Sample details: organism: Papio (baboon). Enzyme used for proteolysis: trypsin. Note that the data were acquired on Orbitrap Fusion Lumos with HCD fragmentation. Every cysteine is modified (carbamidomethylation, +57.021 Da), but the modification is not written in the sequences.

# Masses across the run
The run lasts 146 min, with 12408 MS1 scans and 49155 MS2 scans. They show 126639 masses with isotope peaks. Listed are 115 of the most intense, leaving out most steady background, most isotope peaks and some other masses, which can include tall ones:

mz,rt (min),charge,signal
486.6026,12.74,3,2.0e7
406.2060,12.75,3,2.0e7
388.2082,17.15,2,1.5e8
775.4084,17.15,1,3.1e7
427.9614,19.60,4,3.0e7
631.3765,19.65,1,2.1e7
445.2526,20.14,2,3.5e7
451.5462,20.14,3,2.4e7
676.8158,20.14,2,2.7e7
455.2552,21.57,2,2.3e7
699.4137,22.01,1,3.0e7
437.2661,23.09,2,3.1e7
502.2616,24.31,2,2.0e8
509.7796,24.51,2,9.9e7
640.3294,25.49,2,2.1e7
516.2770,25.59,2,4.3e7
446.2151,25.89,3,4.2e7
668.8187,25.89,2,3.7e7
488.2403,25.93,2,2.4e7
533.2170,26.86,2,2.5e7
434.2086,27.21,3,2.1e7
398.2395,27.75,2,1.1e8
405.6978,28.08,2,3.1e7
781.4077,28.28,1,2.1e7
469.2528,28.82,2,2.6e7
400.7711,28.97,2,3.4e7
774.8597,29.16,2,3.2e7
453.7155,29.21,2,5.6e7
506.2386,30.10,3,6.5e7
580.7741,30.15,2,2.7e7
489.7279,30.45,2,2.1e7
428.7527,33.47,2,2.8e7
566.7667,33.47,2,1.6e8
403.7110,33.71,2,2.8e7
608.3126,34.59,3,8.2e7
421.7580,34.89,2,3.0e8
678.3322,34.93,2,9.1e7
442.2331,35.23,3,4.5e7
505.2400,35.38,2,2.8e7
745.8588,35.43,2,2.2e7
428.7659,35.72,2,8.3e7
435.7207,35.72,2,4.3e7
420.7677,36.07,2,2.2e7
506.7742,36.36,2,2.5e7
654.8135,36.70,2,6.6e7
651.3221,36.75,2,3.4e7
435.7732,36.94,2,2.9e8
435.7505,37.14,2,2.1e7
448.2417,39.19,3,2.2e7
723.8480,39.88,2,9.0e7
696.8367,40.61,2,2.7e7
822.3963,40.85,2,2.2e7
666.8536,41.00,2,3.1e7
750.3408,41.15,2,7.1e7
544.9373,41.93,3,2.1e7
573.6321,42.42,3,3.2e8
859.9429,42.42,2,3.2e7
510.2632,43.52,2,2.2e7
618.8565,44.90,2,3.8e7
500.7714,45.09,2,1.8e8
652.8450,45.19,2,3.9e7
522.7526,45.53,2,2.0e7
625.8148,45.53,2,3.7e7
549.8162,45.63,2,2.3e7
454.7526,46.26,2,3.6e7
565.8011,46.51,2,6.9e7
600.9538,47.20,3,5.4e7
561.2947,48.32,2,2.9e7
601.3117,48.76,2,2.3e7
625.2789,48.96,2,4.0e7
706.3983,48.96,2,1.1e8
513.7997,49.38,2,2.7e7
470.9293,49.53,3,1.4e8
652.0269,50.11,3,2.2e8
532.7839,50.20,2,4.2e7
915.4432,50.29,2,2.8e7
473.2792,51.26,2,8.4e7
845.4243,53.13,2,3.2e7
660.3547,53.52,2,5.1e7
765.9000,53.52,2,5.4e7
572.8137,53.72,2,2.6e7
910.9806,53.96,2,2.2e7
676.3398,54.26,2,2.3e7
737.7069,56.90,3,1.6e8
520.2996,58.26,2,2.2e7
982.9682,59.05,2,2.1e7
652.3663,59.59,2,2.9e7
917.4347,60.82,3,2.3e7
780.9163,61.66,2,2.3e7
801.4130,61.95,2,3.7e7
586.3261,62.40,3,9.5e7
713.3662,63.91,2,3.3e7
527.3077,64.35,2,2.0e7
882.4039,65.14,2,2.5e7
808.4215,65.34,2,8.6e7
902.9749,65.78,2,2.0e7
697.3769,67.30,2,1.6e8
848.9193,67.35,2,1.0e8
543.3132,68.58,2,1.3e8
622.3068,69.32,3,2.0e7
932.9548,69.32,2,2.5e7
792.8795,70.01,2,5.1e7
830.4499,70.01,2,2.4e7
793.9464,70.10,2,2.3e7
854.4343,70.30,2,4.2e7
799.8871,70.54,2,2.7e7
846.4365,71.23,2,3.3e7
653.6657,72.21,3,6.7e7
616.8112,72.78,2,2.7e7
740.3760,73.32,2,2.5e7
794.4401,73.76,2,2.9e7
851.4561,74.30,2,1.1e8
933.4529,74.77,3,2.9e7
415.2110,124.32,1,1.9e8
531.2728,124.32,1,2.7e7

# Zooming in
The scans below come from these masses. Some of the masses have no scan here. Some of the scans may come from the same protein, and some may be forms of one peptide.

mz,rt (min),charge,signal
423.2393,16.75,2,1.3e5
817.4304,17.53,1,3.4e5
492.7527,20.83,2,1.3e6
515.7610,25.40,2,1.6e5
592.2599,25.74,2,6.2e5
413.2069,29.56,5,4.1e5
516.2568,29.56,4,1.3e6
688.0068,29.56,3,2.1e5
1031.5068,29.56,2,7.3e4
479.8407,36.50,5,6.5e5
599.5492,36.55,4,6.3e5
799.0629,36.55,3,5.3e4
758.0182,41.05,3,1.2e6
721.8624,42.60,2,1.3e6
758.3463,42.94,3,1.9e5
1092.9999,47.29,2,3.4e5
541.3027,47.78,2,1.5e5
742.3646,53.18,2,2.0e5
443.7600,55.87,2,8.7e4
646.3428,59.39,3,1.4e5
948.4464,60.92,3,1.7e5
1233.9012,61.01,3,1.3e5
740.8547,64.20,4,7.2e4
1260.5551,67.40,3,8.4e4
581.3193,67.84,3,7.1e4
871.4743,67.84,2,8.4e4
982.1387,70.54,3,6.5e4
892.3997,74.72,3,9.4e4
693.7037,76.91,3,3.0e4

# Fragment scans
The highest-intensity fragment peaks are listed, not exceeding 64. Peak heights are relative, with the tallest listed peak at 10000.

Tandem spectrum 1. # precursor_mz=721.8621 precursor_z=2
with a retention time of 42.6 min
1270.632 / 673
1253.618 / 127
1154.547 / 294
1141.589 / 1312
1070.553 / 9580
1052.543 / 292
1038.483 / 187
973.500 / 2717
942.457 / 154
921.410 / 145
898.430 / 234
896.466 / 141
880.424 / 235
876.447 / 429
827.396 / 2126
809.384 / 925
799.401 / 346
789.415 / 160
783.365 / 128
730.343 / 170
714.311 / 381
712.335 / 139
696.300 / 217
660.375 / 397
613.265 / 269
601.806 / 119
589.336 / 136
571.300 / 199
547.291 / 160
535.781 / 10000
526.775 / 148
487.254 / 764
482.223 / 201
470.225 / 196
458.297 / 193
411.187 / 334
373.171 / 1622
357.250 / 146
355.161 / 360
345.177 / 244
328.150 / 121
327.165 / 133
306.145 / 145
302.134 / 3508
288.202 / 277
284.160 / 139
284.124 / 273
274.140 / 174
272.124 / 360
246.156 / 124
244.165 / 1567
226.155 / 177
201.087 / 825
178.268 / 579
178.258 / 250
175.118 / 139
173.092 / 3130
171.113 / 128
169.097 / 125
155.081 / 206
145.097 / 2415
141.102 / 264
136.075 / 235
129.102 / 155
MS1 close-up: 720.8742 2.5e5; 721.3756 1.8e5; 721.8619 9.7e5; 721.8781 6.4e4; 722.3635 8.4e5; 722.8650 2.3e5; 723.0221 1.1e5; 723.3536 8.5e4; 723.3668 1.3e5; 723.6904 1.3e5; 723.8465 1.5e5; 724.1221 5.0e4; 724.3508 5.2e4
Labelled peaks: [(535.781, "y10^2+"), (1070.553, "y10"), (302.134, "b3"), (173.092, "b2"), (973.500, "y9"), (145.097, "a2"), (373.171, "b4"), (244.165, "y2"), (1141.589, "y11"), (201.087, "internal AE"), (487.254, "y9^2+"), (1270.632, "y12"), (876.447, "y8"), (660.375, "y6"), (272.124, "internal AEA"), (355.161, "b4-H2O"), (411.187, "internal PPSE"), (1052.543, "y10-H2O"), (284.124, "b3-H2O"), (613.265, "internal PPSEAM"), (141.102, "internal AP-CO"), (345.177, "a4"), (155.081, "b2-H2O"), (482.223, "internal PPSEA"), (571.300, "y11^2+"), (470.225, "b5"), (458.297, "y4"), (226.155, "y2-H2O"), (274.140, "a3"), (789.415, "y7"), (129.102, "y1-H2O"), (526.775, "y10-H2O^2+"), (357.250, "y3"), (589.336, "y5"), (1253.618, "y12-NH3"), (169.097, "internal AP")]
Call: TAEAPPSEAMTLPK
P(correct): 99%
Next best: -
Protein: Microtubule-associated protein (MAP2, A0A8I5NUT6, Papio anubis)

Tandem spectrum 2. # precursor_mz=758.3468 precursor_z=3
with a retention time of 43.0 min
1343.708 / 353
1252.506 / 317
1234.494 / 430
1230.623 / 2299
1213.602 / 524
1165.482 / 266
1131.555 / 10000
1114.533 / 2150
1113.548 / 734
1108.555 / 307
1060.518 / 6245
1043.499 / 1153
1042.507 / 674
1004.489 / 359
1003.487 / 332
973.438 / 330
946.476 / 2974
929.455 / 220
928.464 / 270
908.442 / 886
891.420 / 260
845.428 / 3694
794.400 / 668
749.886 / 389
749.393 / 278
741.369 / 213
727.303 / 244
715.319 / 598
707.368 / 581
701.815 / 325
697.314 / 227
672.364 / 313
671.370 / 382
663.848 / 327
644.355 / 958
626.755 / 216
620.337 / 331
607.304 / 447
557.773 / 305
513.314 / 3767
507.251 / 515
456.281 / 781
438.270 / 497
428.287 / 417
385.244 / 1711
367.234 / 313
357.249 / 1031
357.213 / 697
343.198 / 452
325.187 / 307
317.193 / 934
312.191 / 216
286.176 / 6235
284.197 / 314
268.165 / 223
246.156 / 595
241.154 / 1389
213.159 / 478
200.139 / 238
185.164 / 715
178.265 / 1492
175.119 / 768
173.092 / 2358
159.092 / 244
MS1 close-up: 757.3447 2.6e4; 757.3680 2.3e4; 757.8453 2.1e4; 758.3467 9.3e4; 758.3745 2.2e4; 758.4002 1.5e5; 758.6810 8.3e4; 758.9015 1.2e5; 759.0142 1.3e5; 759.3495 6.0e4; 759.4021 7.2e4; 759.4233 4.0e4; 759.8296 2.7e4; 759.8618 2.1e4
Labelled peaks: [(908.442, "y9"), (175.119, "y1"), (794.400, "y8"), (246.156, "y2"), (707.368, "y7"), (507.251, "y5"), (1234.494, "b12-H2O"), (620.337, "y6"), (1252.506, "b12"), (1108.555, "y11"), (1165.482, "b11"), (891.420, "y9-NH3"), (626.755, "b12^2+")]
Call: GVSGDRDEN(+0.98)SFSLNSSISSSAR
P(correct): 75%
Next best: -
Protein: Microtubule-associated protein (MAP2, A0A8I5NUT6, Papio anubis), if the peptide is right

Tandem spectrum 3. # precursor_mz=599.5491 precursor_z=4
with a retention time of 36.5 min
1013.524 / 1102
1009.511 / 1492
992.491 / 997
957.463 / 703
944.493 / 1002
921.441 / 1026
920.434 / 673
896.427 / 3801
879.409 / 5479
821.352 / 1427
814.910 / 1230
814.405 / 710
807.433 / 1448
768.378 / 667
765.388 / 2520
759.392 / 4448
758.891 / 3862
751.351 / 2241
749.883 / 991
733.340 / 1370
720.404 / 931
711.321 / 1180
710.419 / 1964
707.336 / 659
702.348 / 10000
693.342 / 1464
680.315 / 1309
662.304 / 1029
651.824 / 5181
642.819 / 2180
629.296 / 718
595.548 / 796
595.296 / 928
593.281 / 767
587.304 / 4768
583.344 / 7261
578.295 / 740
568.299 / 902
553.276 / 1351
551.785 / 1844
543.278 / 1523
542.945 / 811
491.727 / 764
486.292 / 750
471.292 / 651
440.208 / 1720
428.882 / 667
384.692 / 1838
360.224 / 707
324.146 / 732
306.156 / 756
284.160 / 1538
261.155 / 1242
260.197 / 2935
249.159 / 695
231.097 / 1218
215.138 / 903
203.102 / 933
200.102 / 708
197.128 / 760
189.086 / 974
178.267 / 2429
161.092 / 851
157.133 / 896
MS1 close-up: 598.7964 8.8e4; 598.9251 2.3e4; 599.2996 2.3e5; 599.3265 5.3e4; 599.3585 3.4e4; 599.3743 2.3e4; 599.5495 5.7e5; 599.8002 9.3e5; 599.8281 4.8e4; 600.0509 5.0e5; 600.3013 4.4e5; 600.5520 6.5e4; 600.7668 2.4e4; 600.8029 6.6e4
Labelled peaks: [(702.348, "y13^2+"), (583.344, "y5"), (879.409, "b8"), (651.824, "y12^2+"), (587.304, "y11^2+"), (759.392, "y14^2+ 13C"), (758.891, "y14^2+"), (260.197, "y2"), (751.351, "b7"), (642.819, "y12-H2O^2+"), (551.785, "y10^2+"), (440.208, "b8^2+"), (693.342, "y13-H2O^2+"), (807.433, "y7"), (733.340, "b7-H2O"), (680.315, "b6"), (814.910, "y15-NH3^2+ 13C"), (231.097, "internal TE"), (662.304, "b6-H2O"), (944.493, "y8"), (992.491, "b9"), (749.883, "y14-H2O^2+"), (189.086, "internal TS"), (203.102, "internal TE-CO"), (720.404, "y6"), (595.296, "parent-NH3^4+"), (215.138, "internal LT"), (161.092, "internal TS-CO"), (595.548, "parent-NH3^4+ 13C"), (593.281, "b5"), (197.128, "internal LT-H2O"), (306.156, "b3"), (486.292, "y4"), (578.295, "y11-H2O^2+"), (324.146, "internal HW"), (814.405, "y15-NH3^2+"), (200.102, "internal AQ")]
Call: APHWTSAQLTEASAHSHPPEIK
P(correct): 99%
Next best: -
Protein: Microtubule-associated protein (MAP2, A0A8I5NUT6, Papio anubis)

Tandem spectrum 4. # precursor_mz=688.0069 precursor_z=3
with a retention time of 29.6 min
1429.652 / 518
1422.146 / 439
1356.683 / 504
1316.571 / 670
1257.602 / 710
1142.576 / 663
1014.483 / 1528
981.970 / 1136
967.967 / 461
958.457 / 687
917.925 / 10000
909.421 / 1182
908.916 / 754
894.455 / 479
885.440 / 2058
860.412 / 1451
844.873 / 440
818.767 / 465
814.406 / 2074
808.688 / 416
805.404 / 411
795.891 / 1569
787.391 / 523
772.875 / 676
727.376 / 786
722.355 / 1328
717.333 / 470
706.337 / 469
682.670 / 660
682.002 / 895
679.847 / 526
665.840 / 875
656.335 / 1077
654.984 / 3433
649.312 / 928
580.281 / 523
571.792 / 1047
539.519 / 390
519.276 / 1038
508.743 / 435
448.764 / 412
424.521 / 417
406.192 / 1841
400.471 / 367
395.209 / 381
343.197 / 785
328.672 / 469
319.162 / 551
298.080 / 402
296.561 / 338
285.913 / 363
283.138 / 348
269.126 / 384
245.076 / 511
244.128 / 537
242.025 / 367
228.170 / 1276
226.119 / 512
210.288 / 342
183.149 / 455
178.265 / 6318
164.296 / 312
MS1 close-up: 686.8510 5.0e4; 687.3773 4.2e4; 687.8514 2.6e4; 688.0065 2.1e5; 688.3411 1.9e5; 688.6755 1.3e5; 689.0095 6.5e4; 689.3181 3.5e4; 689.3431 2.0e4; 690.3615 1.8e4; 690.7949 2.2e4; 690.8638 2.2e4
Labelled peaks: [(917.925, "y17^2+"), (654.984, "y18^3+"), (814.406, "y8"), (885.440, "y9"), (406.192, "y4"), (795.891, "y15^2+"), (1014.483, "y10"), (860.412, "y16^2+"), (722.355, "y14^2+"), (228.170, "b2"), (909.421, "y17-H2O^2+ 13C"), (981.970, "y18^2+"), (656.335, "y6"), (571.792, "y11^2+"), (519.276, "y5"), (682.002, "parent-H2O^3+"), (727.376, "y7"), (343.197, "b3"), (908.916, "y17-H2O^2+"), (1257.602, "y12"), (958.457, "b18^2+"), (1142.576, "y11"), (319.162, "y3"), (244.128, "y2-H2O"), (580.281, "b10-H2O^2+"), (787.391, "b7-H2O"), (245.076, "internal DE"), (1356.683, "y13"), (706.337, "b6"), (328.672, "y6^2+"), (805.404, "b7")]
Call: VKDEFSVDKEASAHISGDK
P(correct): 99%
Next best: -
Protein: Microtubule-associated protein (MAP2, A0A8I5NUT6, Papio anubis)

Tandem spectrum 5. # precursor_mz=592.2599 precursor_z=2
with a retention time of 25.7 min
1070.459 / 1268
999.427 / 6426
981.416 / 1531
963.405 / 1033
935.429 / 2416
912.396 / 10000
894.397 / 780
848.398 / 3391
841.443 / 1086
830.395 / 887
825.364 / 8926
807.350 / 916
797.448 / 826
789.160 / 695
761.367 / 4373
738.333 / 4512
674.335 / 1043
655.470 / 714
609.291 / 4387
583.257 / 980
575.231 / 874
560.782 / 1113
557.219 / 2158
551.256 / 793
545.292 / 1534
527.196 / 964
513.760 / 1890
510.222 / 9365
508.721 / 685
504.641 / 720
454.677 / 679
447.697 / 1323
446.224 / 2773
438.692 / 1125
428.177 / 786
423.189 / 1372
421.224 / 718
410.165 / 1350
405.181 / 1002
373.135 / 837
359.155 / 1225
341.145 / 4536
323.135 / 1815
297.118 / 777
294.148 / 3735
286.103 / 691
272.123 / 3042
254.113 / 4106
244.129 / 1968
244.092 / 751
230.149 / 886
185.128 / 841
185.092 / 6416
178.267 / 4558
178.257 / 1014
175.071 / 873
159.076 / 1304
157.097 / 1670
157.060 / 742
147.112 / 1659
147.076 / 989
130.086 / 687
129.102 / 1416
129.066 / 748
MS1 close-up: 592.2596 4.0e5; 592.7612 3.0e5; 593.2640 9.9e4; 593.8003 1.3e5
Labelled peaks: [(912.396, "y8"), (510.222, "y4"), (825.364, "y7"), (999.427, "y9"), (185.092, "b2"), (341.145, "b4-H2O"), (738.333, "y6"), (609.291, "y5"), (761.367, "y7-CH4SO"), (254.113, "b3-H2O"), (294.148, "y2"), (848.398, "y8-CH4SO"), (272.123, "b3"), (446.224, "y4-CH4SO"), (935.429, "y9-CH4SO"), (557.219, "b6-H2O"), (244.129, "a3"), (157.097, "a2"), (147.112, "y1"), (545.292, "y5-CH4SO"), (981.416, "y9-H2O"), (129.102, "y1-H2O"), (423.189, "y3"), (447.697, "y8-H2O^2+"), (159.076, "internal AS"), (1070.459, "y10"), (359.155, "b4"), (674.335, "y6-CH4SO"), (405.181, "y3-H2O"), (147.076, "internal SS-CO"), (583.257, "parent-H2O^2+"), (807.350, "y7-H2O"), (230.149, "y2-CH4SO"), (575.231, "b6"), (175.071, "internal SS"), (428.177, "b5-H2O"), (157.060, "internal SS-H2O"), (130.086, "y1-NH3")]
Call: (+42.01)-AASSSEVSEM(+15.99)K
P(correct): 99%
Next best: -
Protein: Proline rich transmembrane protein 2 (PRRT2, A0A096NMJ3, Papio anubis)

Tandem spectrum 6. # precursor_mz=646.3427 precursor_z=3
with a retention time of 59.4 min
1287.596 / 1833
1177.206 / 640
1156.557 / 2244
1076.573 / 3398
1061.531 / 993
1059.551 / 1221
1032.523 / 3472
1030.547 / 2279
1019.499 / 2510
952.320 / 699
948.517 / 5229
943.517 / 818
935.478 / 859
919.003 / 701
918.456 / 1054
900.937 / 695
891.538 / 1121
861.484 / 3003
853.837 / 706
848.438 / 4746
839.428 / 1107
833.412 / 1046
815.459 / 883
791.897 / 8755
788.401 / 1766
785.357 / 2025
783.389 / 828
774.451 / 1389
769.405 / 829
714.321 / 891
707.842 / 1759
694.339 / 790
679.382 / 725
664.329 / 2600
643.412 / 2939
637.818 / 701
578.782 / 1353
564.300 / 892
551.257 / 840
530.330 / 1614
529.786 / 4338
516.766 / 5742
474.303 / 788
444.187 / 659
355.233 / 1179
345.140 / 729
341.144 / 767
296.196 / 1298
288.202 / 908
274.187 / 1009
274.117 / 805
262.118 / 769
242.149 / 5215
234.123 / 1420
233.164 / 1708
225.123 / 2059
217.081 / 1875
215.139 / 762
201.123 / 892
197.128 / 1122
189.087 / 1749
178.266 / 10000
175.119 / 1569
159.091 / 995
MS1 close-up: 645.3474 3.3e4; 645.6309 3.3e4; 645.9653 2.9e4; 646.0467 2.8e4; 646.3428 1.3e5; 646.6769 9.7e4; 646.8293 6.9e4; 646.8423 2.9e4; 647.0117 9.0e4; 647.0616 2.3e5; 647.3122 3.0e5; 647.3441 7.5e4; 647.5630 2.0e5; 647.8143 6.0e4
Labelled peaks: [(791.897, "y14^2+"), (242.149, "b2"), (848.438, "y15^2+"), (1019.499, "y9"), (1156.557, "y10"), (225.123, "b2-NH3"), (1287.596, "y11"), (175.119, "y1"), (578.782, "y10^2+"), (296.196, "internal PVV"), (355.233, "b3"), (839.428, "y15-H2O^2+"), (918.456, "y8"), (288.202, "y2"), (783.389, "y14-NH3^2+"), (474.303, "y4")]
Call: IQLPVVMHTEAEDVSLR
P(correct): 99%
Next best: -
Protein: Neurexin-1 (NRXN1, A0A2I3N6C4, Papio anubis)

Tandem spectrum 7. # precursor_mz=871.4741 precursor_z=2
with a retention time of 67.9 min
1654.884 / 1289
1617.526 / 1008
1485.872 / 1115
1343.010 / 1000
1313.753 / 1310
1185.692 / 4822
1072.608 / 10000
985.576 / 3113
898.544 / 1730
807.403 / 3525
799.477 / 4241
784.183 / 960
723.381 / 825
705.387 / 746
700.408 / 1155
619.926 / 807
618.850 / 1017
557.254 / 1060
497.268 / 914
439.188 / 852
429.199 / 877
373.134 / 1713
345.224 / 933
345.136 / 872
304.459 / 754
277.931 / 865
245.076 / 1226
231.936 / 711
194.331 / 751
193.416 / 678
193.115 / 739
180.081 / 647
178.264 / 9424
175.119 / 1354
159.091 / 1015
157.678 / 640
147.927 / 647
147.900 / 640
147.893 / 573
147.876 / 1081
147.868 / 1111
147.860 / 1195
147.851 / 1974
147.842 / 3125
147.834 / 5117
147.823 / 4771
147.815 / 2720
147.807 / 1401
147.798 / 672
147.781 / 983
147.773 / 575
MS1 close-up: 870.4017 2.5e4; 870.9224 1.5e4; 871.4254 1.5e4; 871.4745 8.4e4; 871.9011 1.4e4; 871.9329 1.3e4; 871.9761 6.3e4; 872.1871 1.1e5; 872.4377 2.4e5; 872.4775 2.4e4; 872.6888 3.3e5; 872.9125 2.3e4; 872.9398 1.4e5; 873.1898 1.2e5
Labelled peaks: [(1072.608, "y10"), (1185.692, "y11"), (799.477, "y7"), (985.576, "y9"), (898.544, "y8"), (373.134, "internal DEQ"), (175.119, "y1"), (1313.753, "y12"), (700.408, "y6"), (557.254, "b5"), (345.224, "y3"), (429.199, "b4")]
Call: LADEQLSSVVQNLAVR
P(correct): 99%
Next best: -
Protein: sn-1-specific diacylglycerol lipase ABHD11 (ABHD11, A0A096NQD1, Papio anubis)

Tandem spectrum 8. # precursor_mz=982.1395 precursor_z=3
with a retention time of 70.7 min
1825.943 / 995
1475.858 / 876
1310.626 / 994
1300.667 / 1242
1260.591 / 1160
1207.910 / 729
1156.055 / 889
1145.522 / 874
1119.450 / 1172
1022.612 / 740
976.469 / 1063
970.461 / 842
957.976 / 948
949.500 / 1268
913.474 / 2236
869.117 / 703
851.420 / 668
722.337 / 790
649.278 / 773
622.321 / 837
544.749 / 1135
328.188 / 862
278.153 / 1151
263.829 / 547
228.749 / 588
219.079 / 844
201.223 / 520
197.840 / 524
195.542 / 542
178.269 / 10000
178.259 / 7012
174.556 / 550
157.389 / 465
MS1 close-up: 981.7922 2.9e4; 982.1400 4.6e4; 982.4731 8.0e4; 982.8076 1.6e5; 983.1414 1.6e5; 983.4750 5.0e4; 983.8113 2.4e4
Labelled peaks: [(913.474, "y17^2+"), (1300.667, "y12"), (1119.450, "b10"), (278.153, "y2"), (976.469, "parent-NH3^3+"), (1825.943, "y17"), (219.079, "a2"), (970.461, "b18^2+"), (622.321, "y11^2+"), (722.337, "y6")]
Call: DMQGTEEEKAPPALFGHTLVASLEDMK
P(correct): 60%
Next best: -
Protein: Microtubule-associated protein (MAP2, A0A8I5NUT6, Papio anubis), if the peptide is right

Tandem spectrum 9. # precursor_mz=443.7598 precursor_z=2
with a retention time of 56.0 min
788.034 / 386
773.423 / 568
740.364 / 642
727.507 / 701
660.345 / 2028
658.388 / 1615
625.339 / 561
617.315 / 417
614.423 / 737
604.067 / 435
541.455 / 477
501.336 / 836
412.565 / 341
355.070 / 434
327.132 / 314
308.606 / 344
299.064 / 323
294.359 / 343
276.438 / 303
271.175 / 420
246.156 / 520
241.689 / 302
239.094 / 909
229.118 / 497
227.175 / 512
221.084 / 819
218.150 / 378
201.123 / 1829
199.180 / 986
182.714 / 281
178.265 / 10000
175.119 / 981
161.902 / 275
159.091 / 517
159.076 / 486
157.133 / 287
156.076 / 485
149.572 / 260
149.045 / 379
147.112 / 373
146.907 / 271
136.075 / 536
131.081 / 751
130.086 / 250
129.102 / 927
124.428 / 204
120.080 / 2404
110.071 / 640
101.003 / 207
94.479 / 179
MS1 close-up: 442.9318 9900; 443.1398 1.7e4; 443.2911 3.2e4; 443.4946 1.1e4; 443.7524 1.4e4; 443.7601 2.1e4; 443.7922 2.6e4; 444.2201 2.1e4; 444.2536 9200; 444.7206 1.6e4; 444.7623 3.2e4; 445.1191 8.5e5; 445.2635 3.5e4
Labelled peaks: no assignments
Call: not identified

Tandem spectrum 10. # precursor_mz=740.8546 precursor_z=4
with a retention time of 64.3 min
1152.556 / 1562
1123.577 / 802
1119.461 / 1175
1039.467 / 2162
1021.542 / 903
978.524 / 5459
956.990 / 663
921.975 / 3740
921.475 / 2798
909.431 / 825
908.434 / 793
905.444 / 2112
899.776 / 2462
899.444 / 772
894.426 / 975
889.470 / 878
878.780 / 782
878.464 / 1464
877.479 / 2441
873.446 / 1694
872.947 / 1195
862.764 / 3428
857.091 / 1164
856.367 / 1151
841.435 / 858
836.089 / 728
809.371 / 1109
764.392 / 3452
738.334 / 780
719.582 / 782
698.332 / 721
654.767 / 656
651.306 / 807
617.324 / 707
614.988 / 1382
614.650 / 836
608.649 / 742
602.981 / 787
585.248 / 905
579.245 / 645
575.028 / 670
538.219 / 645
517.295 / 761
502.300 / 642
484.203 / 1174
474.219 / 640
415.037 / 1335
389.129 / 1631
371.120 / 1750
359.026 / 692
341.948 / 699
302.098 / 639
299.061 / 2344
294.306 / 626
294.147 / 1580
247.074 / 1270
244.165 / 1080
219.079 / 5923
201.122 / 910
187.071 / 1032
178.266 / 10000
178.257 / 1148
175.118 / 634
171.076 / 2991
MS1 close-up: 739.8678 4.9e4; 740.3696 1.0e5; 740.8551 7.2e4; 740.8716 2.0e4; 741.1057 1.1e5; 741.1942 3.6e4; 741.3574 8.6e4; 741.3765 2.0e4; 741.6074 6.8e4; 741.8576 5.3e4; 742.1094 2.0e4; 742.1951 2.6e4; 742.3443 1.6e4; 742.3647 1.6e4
Labelled peaks: [(219.079, "a2"), (921.975, "y17^2+ 13C"), (862.764, "y24^3+"), (921.475, "y17^2+"), (905.444, "y25^3+"), (873.446, "y16^2+ 13C"), (294.147, "y2"), (614.988, "y17^3+ 13C"), (247.074, "b2"), (872.947, "y16^2+"), (1119.461, "b10"), (809.371, "y7"), (889.470, "y17-CH4SO^2+"), (614.650, "y17^3+"), (909.431, "y8 13C"), (651.306, "y5"), (908.434, "y8"), (738.334, "y6"), (956.990, "y18^2+"), (538.219, "y4"), (474.219, "y4-CH4SO")]
Call: DMQGTEEEKAPPALFGHTLVASLEDM(+15.99)K
P(correct): 90%
Next best: -
Protein: Microtubule-associated protein (MAP2, A0A8I5NUT6, Papio anubis)

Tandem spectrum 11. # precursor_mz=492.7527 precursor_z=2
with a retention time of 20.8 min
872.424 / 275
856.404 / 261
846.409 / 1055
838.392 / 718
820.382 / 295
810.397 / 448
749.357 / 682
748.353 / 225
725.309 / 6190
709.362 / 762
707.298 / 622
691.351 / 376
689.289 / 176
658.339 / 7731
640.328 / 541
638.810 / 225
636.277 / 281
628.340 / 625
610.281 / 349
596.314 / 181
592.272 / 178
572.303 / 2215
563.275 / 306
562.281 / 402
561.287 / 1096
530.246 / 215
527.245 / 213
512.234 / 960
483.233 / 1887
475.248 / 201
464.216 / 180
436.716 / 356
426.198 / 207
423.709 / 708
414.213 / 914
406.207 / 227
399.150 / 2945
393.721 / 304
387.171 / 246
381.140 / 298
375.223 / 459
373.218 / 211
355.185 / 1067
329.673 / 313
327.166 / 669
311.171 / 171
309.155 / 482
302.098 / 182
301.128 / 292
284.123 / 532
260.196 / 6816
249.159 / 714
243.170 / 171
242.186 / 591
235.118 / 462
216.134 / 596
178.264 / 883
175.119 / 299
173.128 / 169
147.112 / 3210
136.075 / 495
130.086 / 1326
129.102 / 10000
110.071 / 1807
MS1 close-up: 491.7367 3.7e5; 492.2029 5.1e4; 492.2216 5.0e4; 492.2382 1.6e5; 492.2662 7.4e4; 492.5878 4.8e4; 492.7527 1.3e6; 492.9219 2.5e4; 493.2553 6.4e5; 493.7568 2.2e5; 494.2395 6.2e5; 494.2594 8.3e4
Labelled peaks: [(129.102, "y1-H2O"), (658.339, "y6"), (260.196, "y2"), (725.309, "b7"), (147.112, "y1"), (399.150, "internal PGED"), (130.086, "y1-NH3"), (561.287, "y5"), (512.234, "internal PGEDL"), (838.392, "b8"), (327.166, "b3"), (707.298, "b7-H2O"), (216.134, "internal SK"), (242.186, "y2-H2O"), (640.328, "y6-H2O"), (284.123, "internal PGE"), (309.155, "b3-H2O"), (375.223, "y3"), (810.397, "a8"), (610.281, "b6"), (329.673, "y6^2+"), (393.721, "y7^2+"), (820.382, "b8-H2O"), (406.207, "b4-H2O"), (302.098, "internal GED"), (464.216, "b5-NH3"), (592.272, "b6-H2O"), (243.170, "y2-NH3")]
Call: (-17.03)-QSKPGEDLK
P(correct): 99%
Next best: -
Protein: Microtubule-associated protein (MAP2, A0A8I5NUT6, Papio anubis)

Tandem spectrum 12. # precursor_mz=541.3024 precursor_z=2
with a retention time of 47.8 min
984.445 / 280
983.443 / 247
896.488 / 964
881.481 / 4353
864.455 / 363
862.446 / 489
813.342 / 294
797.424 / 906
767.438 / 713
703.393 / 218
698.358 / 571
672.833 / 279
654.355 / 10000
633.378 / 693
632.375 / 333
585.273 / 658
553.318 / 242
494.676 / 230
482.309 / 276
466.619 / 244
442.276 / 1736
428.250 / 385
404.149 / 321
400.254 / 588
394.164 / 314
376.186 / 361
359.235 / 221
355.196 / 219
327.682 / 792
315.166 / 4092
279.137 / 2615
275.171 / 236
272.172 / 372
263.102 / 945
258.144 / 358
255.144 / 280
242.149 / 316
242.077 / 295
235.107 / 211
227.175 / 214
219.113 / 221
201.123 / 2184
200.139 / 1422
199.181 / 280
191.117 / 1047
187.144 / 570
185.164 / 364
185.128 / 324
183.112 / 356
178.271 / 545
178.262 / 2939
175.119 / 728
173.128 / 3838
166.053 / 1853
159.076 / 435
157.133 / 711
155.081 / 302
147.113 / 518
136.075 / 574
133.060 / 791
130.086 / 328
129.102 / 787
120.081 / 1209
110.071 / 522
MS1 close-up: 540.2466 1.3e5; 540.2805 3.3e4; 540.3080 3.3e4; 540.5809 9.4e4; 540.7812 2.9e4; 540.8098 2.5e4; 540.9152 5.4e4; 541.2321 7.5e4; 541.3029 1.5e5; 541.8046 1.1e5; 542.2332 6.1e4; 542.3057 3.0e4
Labelled peaks: [(654.355, "y6"), (881.481, "y8"), (315.166, "b3"), (173.128, "a2"), (201.123, "b2"), (442.276, "y4"), (327.682, "y6^2+"), (175.119, "y1"), (767.438, "y7"), (400.254, "a4"), (428.250, "b4"), (272.172, "y2"), (864.455, "y8-NH3"), (183.112, "b2-H2O"), (255.144, "y2-NH3")]
Call: TVNIPDGLPR
P(correct): 99%
Next best: -
Protein: sn-1-specific diacylglycerol lipase ABHD11 (ABHD11, A0A096NQD1, Papio anubis)

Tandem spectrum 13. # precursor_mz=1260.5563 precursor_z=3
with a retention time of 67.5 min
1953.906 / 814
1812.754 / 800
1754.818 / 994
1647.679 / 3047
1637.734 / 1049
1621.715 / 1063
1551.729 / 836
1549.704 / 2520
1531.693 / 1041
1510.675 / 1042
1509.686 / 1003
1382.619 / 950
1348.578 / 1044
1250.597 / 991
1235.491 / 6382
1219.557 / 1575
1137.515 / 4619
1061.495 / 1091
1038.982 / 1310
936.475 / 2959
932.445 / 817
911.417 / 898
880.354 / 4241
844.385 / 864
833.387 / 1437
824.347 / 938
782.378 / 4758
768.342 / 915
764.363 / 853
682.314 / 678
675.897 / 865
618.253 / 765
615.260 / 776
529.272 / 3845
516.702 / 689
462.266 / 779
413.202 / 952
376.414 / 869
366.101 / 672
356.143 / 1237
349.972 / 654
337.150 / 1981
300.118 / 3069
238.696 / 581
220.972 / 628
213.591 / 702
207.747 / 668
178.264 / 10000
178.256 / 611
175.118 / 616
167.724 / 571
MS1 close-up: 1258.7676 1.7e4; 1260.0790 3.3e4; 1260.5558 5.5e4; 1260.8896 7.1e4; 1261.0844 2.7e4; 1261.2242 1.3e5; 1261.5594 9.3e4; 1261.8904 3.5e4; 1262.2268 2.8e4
Labelled peaks: [(1235.491, "y10"), (782.378, "y7-H3PO4"), (1137.515, "y10-H3PO4"), (880.354, "y7"), (529.272, "y4"), (300.118, "internal PSD"), (1647.679, "y14"), (1549.704, "y14-H3PO4"), (337.150, "b3-H2O"), (1219.557, "b12"), (356.143, "internal PEE"), (1061.495, "b10"), (1348.578, "y11"), (1754.818, "b17"), (1250.597, "y11-H3PO4"), (413.202, "internal PSDL"), (1382.619, "b13"), (824.347, "y14^2+"), (911.417, "y8-H3PO4"), (932.445, "b9"), (618.253, "y10^2+"), (175.118, "y1")]
Call: EPQPSPPAQETGYSTLAQSYPSDLPEEPSS(+79.97)PQER
P(correct): 75%
Next best: EPQPSPPAQETGYSTLAQSYPSDLPEEPS(+79.97)SPQER (confidence 15%)
Protein: Microtubule-associated protein (MAP2, A0A8I5NUT6, Papio anubis)

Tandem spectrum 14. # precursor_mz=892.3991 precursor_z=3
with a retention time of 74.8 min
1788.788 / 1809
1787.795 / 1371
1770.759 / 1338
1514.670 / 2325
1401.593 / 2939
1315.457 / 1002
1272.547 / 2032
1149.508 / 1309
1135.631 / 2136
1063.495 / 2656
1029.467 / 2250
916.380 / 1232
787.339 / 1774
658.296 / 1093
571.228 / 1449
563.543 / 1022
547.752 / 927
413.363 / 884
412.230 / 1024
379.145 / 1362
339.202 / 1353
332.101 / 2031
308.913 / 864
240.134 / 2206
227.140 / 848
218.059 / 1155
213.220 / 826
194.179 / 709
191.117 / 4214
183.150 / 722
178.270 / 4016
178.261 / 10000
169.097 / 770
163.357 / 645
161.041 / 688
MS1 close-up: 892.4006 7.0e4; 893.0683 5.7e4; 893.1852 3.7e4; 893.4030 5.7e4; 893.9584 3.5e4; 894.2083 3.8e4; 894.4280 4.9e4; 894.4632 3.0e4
Labelled peaks: [(191.117, "a2"), (1401.593, "y11"), (1063.495, "y18^2+"), (1514.670, "y12"), (1029.467, "y8"), (240.134, "internal PAA"), (1272.547, "y10"), (332.101, "internal CGN"), (1788.788, "y14 13C"), (787.339, "y6"), (1787.795, "y14"), (379.145, "b3"), (339.202, "internal PAAV"), (1770.759, "y14-NH3"), (916.380, "y7"), (218.059, "internal CG"), (658.296, "y5"), (412.230, "y3"), (169.097, "internal PA")]
Call: AFCGNPAAVCLLENELEEDMHQK
P(correct): 99%
Next best: -
Protein: Phenazine biosynthesis-like domain-containing protein (PBLD, A0A096P534, Papio anubis)

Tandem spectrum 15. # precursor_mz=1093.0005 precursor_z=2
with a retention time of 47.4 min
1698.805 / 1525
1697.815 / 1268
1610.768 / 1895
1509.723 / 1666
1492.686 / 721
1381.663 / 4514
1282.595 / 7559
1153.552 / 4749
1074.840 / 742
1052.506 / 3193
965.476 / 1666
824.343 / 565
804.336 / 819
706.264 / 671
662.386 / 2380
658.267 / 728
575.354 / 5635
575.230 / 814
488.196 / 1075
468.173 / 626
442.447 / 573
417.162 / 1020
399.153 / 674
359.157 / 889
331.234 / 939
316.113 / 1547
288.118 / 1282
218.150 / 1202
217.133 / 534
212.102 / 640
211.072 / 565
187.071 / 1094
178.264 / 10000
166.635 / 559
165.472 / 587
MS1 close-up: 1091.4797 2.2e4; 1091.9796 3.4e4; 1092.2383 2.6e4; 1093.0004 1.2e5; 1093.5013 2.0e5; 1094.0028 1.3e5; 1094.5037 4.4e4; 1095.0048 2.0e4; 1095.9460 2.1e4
Labelled peaks: [(1282.595, "y11"), (575.354, "y5"), (1153.552, "y10"), (1381.663, "y12"), (1052.506, "y9"), (662.386, "y6"), (1610.768, "y14"), (965.476, "y8"), (1509.723, "y13"), (316.113, "internal GEE"), (1698.805, "y15 13C"), (288.118, "internal TGE"), (1697.815, "y15"), (218.150, "y2"), (187.071, "internal GE"), (488.196, "b5"), (417.162, "internal TGEE"), (331.234, "y3"), (359.157, "b4"), (804.336, "b8"), (575.230, "b6"), (658.267, "b7-H2O"), (1492.686, "y13-NH3"), (212.102, "b3-H2O")]
Call: ATGEESTQVETSCE(+14.02)SPFLAK
P(correct): 90%
Next best: -
Protein: Microtubule-associated protein (MAP2, A0A8I5NUT6, Papio anubis)

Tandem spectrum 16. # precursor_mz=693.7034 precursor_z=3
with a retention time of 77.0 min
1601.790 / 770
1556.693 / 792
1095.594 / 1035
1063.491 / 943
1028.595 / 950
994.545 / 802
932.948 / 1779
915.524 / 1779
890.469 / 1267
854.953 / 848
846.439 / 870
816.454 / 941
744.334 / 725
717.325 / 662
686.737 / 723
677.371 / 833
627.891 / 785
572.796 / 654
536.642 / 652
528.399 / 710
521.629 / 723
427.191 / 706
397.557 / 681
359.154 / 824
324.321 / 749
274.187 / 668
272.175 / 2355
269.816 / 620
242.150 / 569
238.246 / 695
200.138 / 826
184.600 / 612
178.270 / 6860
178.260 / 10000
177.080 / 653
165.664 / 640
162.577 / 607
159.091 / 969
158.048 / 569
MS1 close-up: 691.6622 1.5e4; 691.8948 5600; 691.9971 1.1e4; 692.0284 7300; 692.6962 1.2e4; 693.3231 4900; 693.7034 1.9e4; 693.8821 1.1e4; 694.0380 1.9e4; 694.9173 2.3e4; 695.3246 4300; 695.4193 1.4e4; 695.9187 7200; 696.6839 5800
Labelled peaks: [(272.175, "a2"), (890.469, "y17^2+"), (1095.594, "y10"), (159.091, "immonium W"), (846.439, "y16-NH3^2+"), (854.953, "y16^2+"), (994.545, "y9"), (274.187, "y2")]
Call: WIAQDLSGLTGLLDQHGVR
P(correct): 90%
Next best: -
Protein: Prostamide/prostaglandin F synthase (A0A096N689, Papio anubis)

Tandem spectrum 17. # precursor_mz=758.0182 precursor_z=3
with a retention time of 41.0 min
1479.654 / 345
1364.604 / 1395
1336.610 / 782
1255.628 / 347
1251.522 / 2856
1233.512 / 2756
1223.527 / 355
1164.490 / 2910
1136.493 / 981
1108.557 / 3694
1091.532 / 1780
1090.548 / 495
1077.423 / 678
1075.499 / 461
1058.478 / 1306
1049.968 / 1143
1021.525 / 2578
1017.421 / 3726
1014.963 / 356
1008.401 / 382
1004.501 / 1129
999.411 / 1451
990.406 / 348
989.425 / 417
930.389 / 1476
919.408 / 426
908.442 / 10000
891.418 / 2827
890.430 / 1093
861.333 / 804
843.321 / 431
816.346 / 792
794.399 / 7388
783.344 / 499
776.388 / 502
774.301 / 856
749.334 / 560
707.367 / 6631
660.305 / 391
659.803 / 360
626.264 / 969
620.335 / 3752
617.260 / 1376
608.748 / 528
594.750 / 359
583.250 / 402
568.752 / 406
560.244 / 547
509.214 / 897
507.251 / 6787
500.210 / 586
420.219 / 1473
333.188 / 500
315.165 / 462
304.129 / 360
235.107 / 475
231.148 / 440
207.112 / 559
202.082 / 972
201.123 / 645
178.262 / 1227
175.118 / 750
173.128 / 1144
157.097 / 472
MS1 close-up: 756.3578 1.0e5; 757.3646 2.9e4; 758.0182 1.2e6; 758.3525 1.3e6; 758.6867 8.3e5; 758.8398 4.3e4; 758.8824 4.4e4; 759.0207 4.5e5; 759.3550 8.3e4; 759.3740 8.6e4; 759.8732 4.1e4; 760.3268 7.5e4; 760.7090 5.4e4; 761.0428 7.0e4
Labelled peaks: [(908.442, "y9"), (794.399, "y8"), (507.251, "y5"), (707.367, "y7"), (620.335, "y6"), (1017.421, "b10"), (1108.557, "y11"), (1164.490, "b11"), (1251.522, "b12"), (891.418, "y9-NH3"), (1233.512, "b12-H2O"), (1021.525, "y10"), (1091.532, "y11-NH3"), (930.389, "b9"), (420.219, "y4"), (999.411, "b10-H2O"), (1364.604, "b13"), (617.260, "b12-H2O^2+"), (1058.478, "y20^2+"), (173.128, "internal SL-CO"), (1049.968, "y20-NH3^2+"), (1004.501, "y10-NH3"), (890.430, "y9-H2O"), (1136.493, "a11"), (202.082, "internal NS"), (626.264, "b12^2+"), (509.214, "b10^2+"), (816.346, "b8"), (1336.610, "a13"), (175.118, "y1"), (201.123, "internal SL"), (500.210, "b10-H2O^2+"), (207.112, "internal SF-CO"), (776.388, "y8-H2O"), (333.188, "y3"), (783.344, "b15^2+"), (1090.548, "y11-H2O"), (235.107, "internal SF"), (157.097, "b2"), (315.165, "internal SLN"), (989.425, "a10"), (1014.963, "y19^2+"), (1223.527, "a12"), (1255.628, "y12")]
Call: GVSGDRDENSFSLNSSISSSAR
P(correct): 99%
Next best: -
Protein: Microtubule-associated protein (MAP2, A0A8I5NUT6, Papio anubis)

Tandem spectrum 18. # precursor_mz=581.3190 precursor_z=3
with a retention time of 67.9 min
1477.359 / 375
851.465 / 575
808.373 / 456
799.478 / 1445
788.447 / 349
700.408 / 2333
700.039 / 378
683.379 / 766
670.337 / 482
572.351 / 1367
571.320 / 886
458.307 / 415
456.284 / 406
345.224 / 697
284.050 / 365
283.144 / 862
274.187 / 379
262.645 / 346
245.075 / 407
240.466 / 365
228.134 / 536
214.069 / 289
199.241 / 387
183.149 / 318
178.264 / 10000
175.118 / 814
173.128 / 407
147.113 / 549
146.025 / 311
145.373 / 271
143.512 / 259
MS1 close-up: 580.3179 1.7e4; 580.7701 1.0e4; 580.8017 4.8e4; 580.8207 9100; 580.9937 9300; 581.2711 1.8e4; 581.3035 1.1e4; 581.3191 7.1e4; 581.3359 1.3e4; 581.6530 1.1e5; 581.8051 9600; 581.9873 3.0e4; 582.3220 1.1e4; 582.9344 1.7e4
Same neutral mass as scan 7, at another charge and at about the same time. Shared peaks include that scan's y1, y3, y6 and y7.
Labelled peaks: [(700.408, "y6"), (799.478, "y7"), (572.351, "y5"), (175.118, "y1"), (683.379, "y6-NH3"), (345.224, "y3"), (670.337, "b6"), (458.307, "y4"), (274.187, "y2")]
Call: LADEQLSSVVQNLAVR
P(correct): 99%
Next best: -
Protein: sn-1-specific diacylglycerol lipase ABHD11 (ABHD11, A0A096NQD1, Papio anubis)

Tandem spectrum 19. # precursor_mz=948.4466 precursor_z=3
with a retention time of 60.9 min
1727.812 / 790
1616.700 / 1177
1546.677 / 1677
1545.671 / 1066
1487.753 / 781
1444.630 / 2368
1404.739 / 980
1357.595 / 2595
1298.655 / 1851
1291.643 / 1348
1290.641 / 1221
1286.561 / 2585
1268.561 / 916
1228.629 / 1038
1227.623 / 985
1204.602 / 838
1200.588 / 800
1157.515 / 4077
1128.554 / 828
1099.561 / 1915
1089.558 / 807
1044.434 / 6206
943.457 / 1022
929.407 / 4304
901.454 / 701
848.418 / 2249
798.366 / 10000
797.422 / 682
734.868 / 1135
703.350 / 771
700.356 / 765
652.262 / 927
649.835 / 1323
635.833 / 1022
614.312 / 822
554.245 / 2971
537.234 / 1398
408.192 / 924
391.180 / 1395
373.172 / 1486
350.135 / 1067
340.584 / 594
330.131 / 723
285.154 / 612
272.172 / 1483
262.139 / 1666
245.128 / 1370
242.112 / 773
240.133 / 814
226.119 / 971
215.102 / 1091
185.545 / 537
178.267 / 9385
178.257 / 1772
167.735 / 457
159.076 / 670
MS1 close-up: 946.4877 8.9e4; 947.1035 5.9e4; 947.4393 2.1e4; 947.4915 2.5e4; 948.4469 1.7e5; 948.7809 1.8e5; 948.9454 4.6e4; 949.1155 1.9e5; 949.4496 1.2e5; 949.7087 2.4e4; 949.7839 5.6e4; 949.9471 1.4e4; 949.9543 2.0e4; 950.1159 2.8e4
Labelled peaks: [(798.366, "y6"), (1044.434, "y8"), (929.407, "y7"), (1157.515, "y9"), (554.245, "y4"), (1357.595, "y11"), (1286.561, "y10"), (1444.630, "y12"), (1099.561, "b10"), (1298.655, "b13"), (1546.677, "y13 13C"), (262.139, "y2"), (373.172, "y3-H2O"), (537.234, "internal PFYE"), (391.180, "y3"), (245.128, "internal PF"), (649.835, "b13^2+"), (1616.700, "y14"), (734.868, "b15-H2O^2+"), (215.102, "b2"), (1545.671, "y13"), (1228.629, "b12 13C"), (1227.623, "b12"), (652.262, "internal PFYED"), (408.192, "internal PFY"), (1268.561, "y10-H2O"), (614.312, "b12^2+"), (700.356, "b14^2+"), (330.131, "b3"), (159.076, "internal SA"), (285.154, "internal GVGA")]
Call: VDDKDKIEGVGAATSAELDMPFYEDK
P(correct): 99%
Next best: -
Protein: Microtubule-associated protein (MAP2, A0A8I5NUT6, Papio anubis)

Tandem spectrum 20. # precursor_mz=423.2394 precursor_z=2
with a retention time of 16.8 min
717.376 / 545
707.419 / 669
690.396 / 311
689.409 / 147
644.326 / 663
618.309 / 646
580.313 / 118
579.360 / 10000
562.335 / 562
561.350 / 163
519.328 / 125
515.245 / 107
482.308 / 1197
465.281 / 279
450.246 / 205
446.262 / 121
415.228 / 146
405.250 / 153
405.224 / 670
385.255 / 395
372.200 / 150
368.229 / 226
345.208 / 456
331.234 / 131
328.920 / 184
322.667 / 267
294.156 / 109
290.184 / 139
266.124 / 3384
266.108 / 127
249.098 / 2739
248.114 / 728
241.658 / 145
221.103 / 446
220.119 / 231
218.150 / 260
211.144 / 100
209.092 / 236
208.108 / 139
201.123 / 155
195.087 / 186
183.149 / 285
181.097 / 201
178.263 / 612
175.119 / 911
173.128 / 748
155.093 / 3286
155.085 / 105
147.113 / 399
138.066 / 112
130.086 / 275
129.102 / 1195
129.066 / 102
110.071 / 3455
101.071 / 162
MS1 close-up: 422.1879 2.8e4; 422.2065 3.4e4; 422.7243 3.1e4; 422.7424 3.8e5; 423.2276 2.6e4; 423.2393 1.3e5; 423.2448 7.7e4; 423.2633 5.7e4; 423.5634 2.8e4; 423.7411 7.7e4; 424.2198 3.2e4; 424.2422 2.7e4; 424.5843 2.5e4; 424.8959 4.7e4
Labelled peaks: [(129.102, "y1-H2O"), (618.309, "y6"), (717.376, "y7"), (147.113, "y1"), (130.086, "y1-NH3"), (218.150, "y2"), (201.123, "y2-NH3"), (331.234, "y3"), (446.262, "y4"), (515.245, "b5"), (211.144, "b2-NH3")]
Call: KVGDDIAK
P(correct): 90%
Next best: -
Protein: Large ribosomal subunit protein uL11 (A0A096N7R0, Papio anubis)
Probable co-eluting peptide: HQPPPIR, charge 2, m/z 422.74; its peaks: y1 175.119, b2 266.124, y3 385.255, y4 482.308, y5 579.360, y6 707.419

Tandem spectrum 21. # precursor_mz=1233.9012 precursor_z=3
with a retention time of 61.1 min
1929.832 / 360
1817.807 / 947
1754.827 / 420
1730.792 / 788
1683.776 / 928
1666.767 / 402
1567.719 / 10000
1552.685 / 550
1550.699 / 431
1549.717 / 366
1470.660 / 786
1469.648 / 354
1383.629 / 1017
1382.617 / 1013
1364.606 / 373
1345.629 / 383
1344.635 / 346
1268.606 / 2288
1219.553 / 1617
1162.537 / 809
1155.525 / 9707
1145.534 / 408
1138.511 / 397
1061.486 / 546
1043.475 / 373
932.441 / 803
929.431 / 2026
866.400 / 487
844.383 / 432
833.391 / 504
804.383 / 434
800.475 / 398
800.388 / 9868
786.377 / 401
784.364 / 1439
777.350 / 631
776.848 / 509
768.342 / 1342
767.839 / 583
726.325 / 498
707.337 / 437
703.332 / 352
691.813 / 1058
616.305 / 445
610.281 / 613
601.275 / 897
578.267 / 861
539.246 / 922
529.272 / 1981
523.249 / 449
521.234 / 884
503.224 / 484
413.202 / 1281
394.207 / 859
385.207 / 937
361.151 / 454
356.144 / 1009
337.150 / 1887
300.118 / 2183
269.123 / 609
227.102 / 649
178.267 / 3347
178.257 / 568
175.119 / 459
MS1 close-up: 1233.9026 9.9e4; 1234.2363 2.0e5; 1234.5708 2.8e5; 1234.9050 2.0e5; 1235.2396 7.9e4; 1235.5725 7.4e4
Labelled peaks: [(1567.719, "y14"), (800.388, "y7"), (1155.525, "y10"), (1268.606, "y11"), (300.118, "internal PSD"), (929.431, "y8"), (529.272, "y4"), (337.150, "b3-H2O"), (1219.553, "b12"), (784.364, "y14^2+"), (413.202, "internal PSDL"), (1383.629, "y12"), (1382.617, "b13"), (356.144, "internal PEE"), (1817.807, "y16"), (1683.776, "b16"), (539.246, "b5"), (521.234, "b5-H2O"), (578.267, "y10^2+"), (394.207, "internal PPAQ"), (1162.537, "b11"), (932.441, "b9"), (1730.792, "y15"), (1470.660, "y13"), (227.102, "b2"), (1552.685, "b15-H2O"), (1061.486, "b10"), (175.119, "y1"), (523.249, "internal PPAQE"), (616.305, "y5"), (804.383, "b8"), (1550.699, "y14-NH3"), (1754.827, "b17"), (1666.767, "b16-NH3"), (786.377, "b8-H2O"), (1138.511, "y10-NH3"), (1043.475, "b10-H2O"), (1364.606, "b13-H2O"), (1549.717, "y14-H2O"), (1469.648, "b14"), (703.332, "y6")]
Call: EPQPSPPAQETGYSTLAQSYPSDLPEEPSSPQER
P(correct): 99%
Next best: -
Protein: Microtubule-associated protein (MAP2, A0A8I5NUT6, Papio anubis)

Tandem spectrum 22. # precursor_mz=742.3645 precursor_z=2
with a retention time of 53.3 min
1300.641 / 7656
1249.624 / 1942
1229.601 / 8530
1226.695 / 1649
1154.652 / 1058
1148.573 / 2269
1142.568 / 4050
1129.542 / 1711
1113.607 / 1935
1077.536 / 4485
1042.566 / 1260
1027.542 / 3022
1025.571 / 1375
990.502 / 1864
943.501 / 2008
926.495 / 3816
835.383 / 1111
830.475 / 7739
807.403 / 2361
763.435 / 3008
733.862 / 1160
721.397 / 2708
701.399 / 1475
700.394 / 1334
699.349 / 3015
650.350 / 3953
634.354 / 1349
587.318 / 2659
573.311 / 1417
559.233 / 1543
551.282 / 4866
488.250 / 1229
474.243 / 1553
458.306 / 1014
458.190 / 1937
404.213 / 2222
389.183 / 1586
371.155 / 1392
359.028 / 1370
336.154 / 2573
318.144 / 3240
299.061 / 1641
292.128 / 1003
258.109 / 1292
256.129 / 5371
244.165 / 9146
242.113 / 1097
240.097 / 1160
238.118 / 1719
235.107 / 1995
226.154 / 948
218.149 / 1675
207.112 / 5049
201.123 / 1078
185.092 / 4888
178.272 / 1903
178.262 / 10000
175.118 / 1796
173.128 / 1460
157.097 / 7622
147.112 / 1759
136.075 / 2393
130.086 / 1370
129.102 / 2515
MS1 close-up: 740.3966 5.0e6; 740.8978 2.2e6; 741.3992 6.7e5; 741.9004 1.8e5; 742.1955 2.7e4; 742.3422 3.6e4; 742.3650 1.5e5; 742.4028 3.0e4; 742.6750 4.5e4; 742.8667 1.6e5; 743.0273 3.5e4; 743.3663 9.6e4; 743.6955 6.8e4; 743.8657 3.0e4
Labelled peaks: [(244.165, "y2"), (830.475, "y8"), (207.112, "a2"), (1077.536, "y10"), (318.144, "b3-H2O"), (587.318, "internal PVSGFV"), (336.154, "b3"), (129.102, "y1-H2O"), (1148.573, "y11"), (235.107, "b2"), (1249.624, "y12"), (990.502, "y9"), (147.112, "y1"), (389.183, "b4-H2O"), (130.086, "y1-NH3"), (634.354, "y6"), (488.250, "internal PVSGF"), (292.128, "internal SGF"), (226.154, "y2-H2O")]
Call: SFTASCPVSGFVPK
P(correct): 99%
Next best: -
Protein: Oxaloacetate tautomerase FAHD1, mitochondrial (FAHD1, A0A096MXI1, Papio anubis)
Probable co-eluting peptide: SPASDTYIVFGEAK, charge 2, m/z 742.87; its peaks: b2 185.092, y2 218.149, b3 256.129, y4 404.213, b5 458.190, y5 551.282, b6 559.233, y6 650.350, y7 763.435, b8 835.383, y8 926.495, y9 1027.542, y10 1142.568, y11 1229.601, y12 1300.641

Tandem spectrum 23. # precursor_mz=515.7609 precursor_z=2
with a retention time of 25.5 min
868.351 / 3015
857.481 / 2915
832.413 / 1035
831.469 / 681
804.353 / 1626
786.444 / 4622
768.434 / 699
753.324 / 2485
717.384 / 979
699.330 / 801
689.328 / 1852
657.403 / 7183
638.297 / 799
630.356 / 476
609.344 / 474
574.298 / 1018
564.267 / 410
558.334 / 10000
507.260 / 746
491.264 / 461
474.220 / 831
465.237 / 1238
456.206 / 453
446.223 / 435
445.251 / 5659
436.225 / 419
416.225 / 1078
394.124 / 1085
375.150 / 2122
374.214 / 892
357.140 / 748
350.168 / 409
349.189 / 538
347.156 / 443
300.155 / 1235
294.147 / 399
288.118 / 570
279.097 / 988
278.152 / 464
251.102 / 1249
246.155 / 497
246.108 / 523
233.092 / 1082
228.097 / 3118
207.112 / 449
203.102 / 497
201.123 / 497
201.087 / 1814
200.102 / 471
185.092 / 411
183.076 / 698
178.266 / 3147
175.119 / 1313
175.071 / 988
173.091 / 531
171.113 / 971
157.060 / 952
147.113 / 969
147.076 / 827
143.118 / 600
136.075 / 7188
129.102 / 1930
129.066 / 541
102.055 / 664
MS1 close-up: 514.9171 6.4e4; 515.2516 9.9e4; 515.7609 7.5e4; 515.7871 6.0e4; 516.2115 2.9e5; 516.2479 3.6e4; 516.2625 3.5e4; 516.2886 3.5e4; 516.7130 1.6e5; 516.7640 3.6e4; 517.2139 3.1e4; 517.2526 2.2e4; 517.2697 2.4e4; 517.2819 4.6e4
Labelled peaks: [(175.119, "y1"), (465.237, "y9^2+"), (416.225, "y4"), (832.413, "y8"), (717.384, "y7"), (171.113, "a2"), (630.356, "y6")]
Call: TPDSTLPGSR
P(correct): 90%
Next best: -
Protein: Prostaglandin F2 receptor negative regulator (PTGFRN, A0A096MMI8, Papio anubis)
Probable co-eluting peptide: SSAEVIAQAR, charge 2, m/z 516.28; its peaks: b2 175.071, b3 246.108, y2 246.155, y3 374.214, b4 375.150, y4 445.251, b5 474.220, y5 558.334, y6 657.403, y7 786.444, y8 857.481

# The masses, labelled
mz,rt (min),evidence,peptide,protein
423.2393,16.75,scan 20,KVGDDIAK,Large ribosomal subunit protein uL11 (A0A096N7R0)
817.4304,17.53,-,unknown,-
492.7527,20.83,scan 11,(-17.03)-QSKPGEDLK,MAP2
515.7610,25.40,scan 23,TPDSTLPGSR,PTGFRN
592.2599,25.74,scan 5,(+42.01)-AASSSEVSEM(+15.99)K,PRRT2
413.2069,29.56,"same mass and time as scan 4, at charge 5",VKDEFSVDKEASAHISGDK,MAP2
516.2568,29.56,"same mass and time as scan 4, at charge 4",VKDEFSVDKEASAHISGDK,MAP2
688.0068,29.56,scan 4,VKDEFSVDKEASAHISGDK,MAP2
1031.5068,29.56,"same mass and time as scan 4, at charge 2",VKDEFSVDKEASAHISGDK,MAP2
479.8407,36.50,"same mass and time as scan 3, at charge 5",APHWTSAQLTEASAHSHPPEIK,MAP2
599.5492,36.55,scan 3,APHWTSAQLTEASAHSHPPEIK,MAP2
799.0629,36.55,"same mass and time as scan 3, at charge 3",APHWTSAQLTEASAHSHPPEIK,MAP2
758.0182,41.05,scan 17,GVSGDRDENSFSLNSSISSSAR,MAP2
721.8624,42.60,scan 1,TAEAPPSEAMTLPK,MAP2
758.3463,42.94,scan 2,GVSGDRDEN(+0.98)SFSLNSSISSSAR (uncertain),"MAP2, if the peptide is right"
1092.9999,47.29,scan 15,ATGEESTQVETSCE(+14.02)SPFLAK,MAP2
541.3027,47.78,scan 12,TVNIPDGLPR,ABHD11
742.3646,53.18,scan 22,SFTASCPVSGFVPK,FAHD1
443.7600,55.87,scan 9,unknown,-
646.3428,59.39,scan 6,IQLPVVMHTEAEDVSLR,NRXN1
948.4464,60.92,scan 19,VDDKDKIEGVGAATSAELDMPFYEDK,MAP2
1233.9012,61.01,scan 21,EPQPSPPAQETGYSTLAQSYPSDLPEEPSSPQER,MAP2
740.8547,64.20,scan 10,DMQGTEEEKAPPALFGHTLVASLEDM(+15.99)K,MAP2
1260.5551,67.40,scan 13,EPQPSPPAQETGYSTLAQSYPSDLPEEPSS(+79.97)PQER (site uncertain),MAP2
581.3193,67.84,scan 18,LADEQLSSVVQNLAVR,ABHD11
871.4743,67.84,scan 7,LADEQLSSVVQNLAVR,ABHD11
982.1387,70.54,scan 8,DMQGTEEEKAPPALFGHTLVASLEDMK (uncertain),"MAP2, if the peptide is right"
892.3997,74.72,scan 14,AFCGNPAAVCLLENELEEDMHQK,PBLD
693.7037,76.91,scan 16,WIAQDLSGLTGLLDQHGVR,Prostamide/prostaglandin F synthase (A0A096N689)

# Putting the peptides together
- Scans 1, 3, 4, 10, 11, 13, 15, 17, 19 and 21: 9 peptides of Microtubule-associated protein (MAP2, A0A8I5NUT6, Papio anubis). These scans cover residues 11-32, 267-275, 294-320, 461-474, 623-648, 707-740, 856-875, 1007-1025 and 1692-1713 of its 1994 residues. Scans 2 and 8 may belong here too.
- Scans 7, 12 and 18: 2 peptides of sn-1-specific diacylglycerol lipase ABHD11 (ABHD11, A0A096NQD1, Papio anubis). These scans cover residues 185-194 and 200-215 of its 314 residues.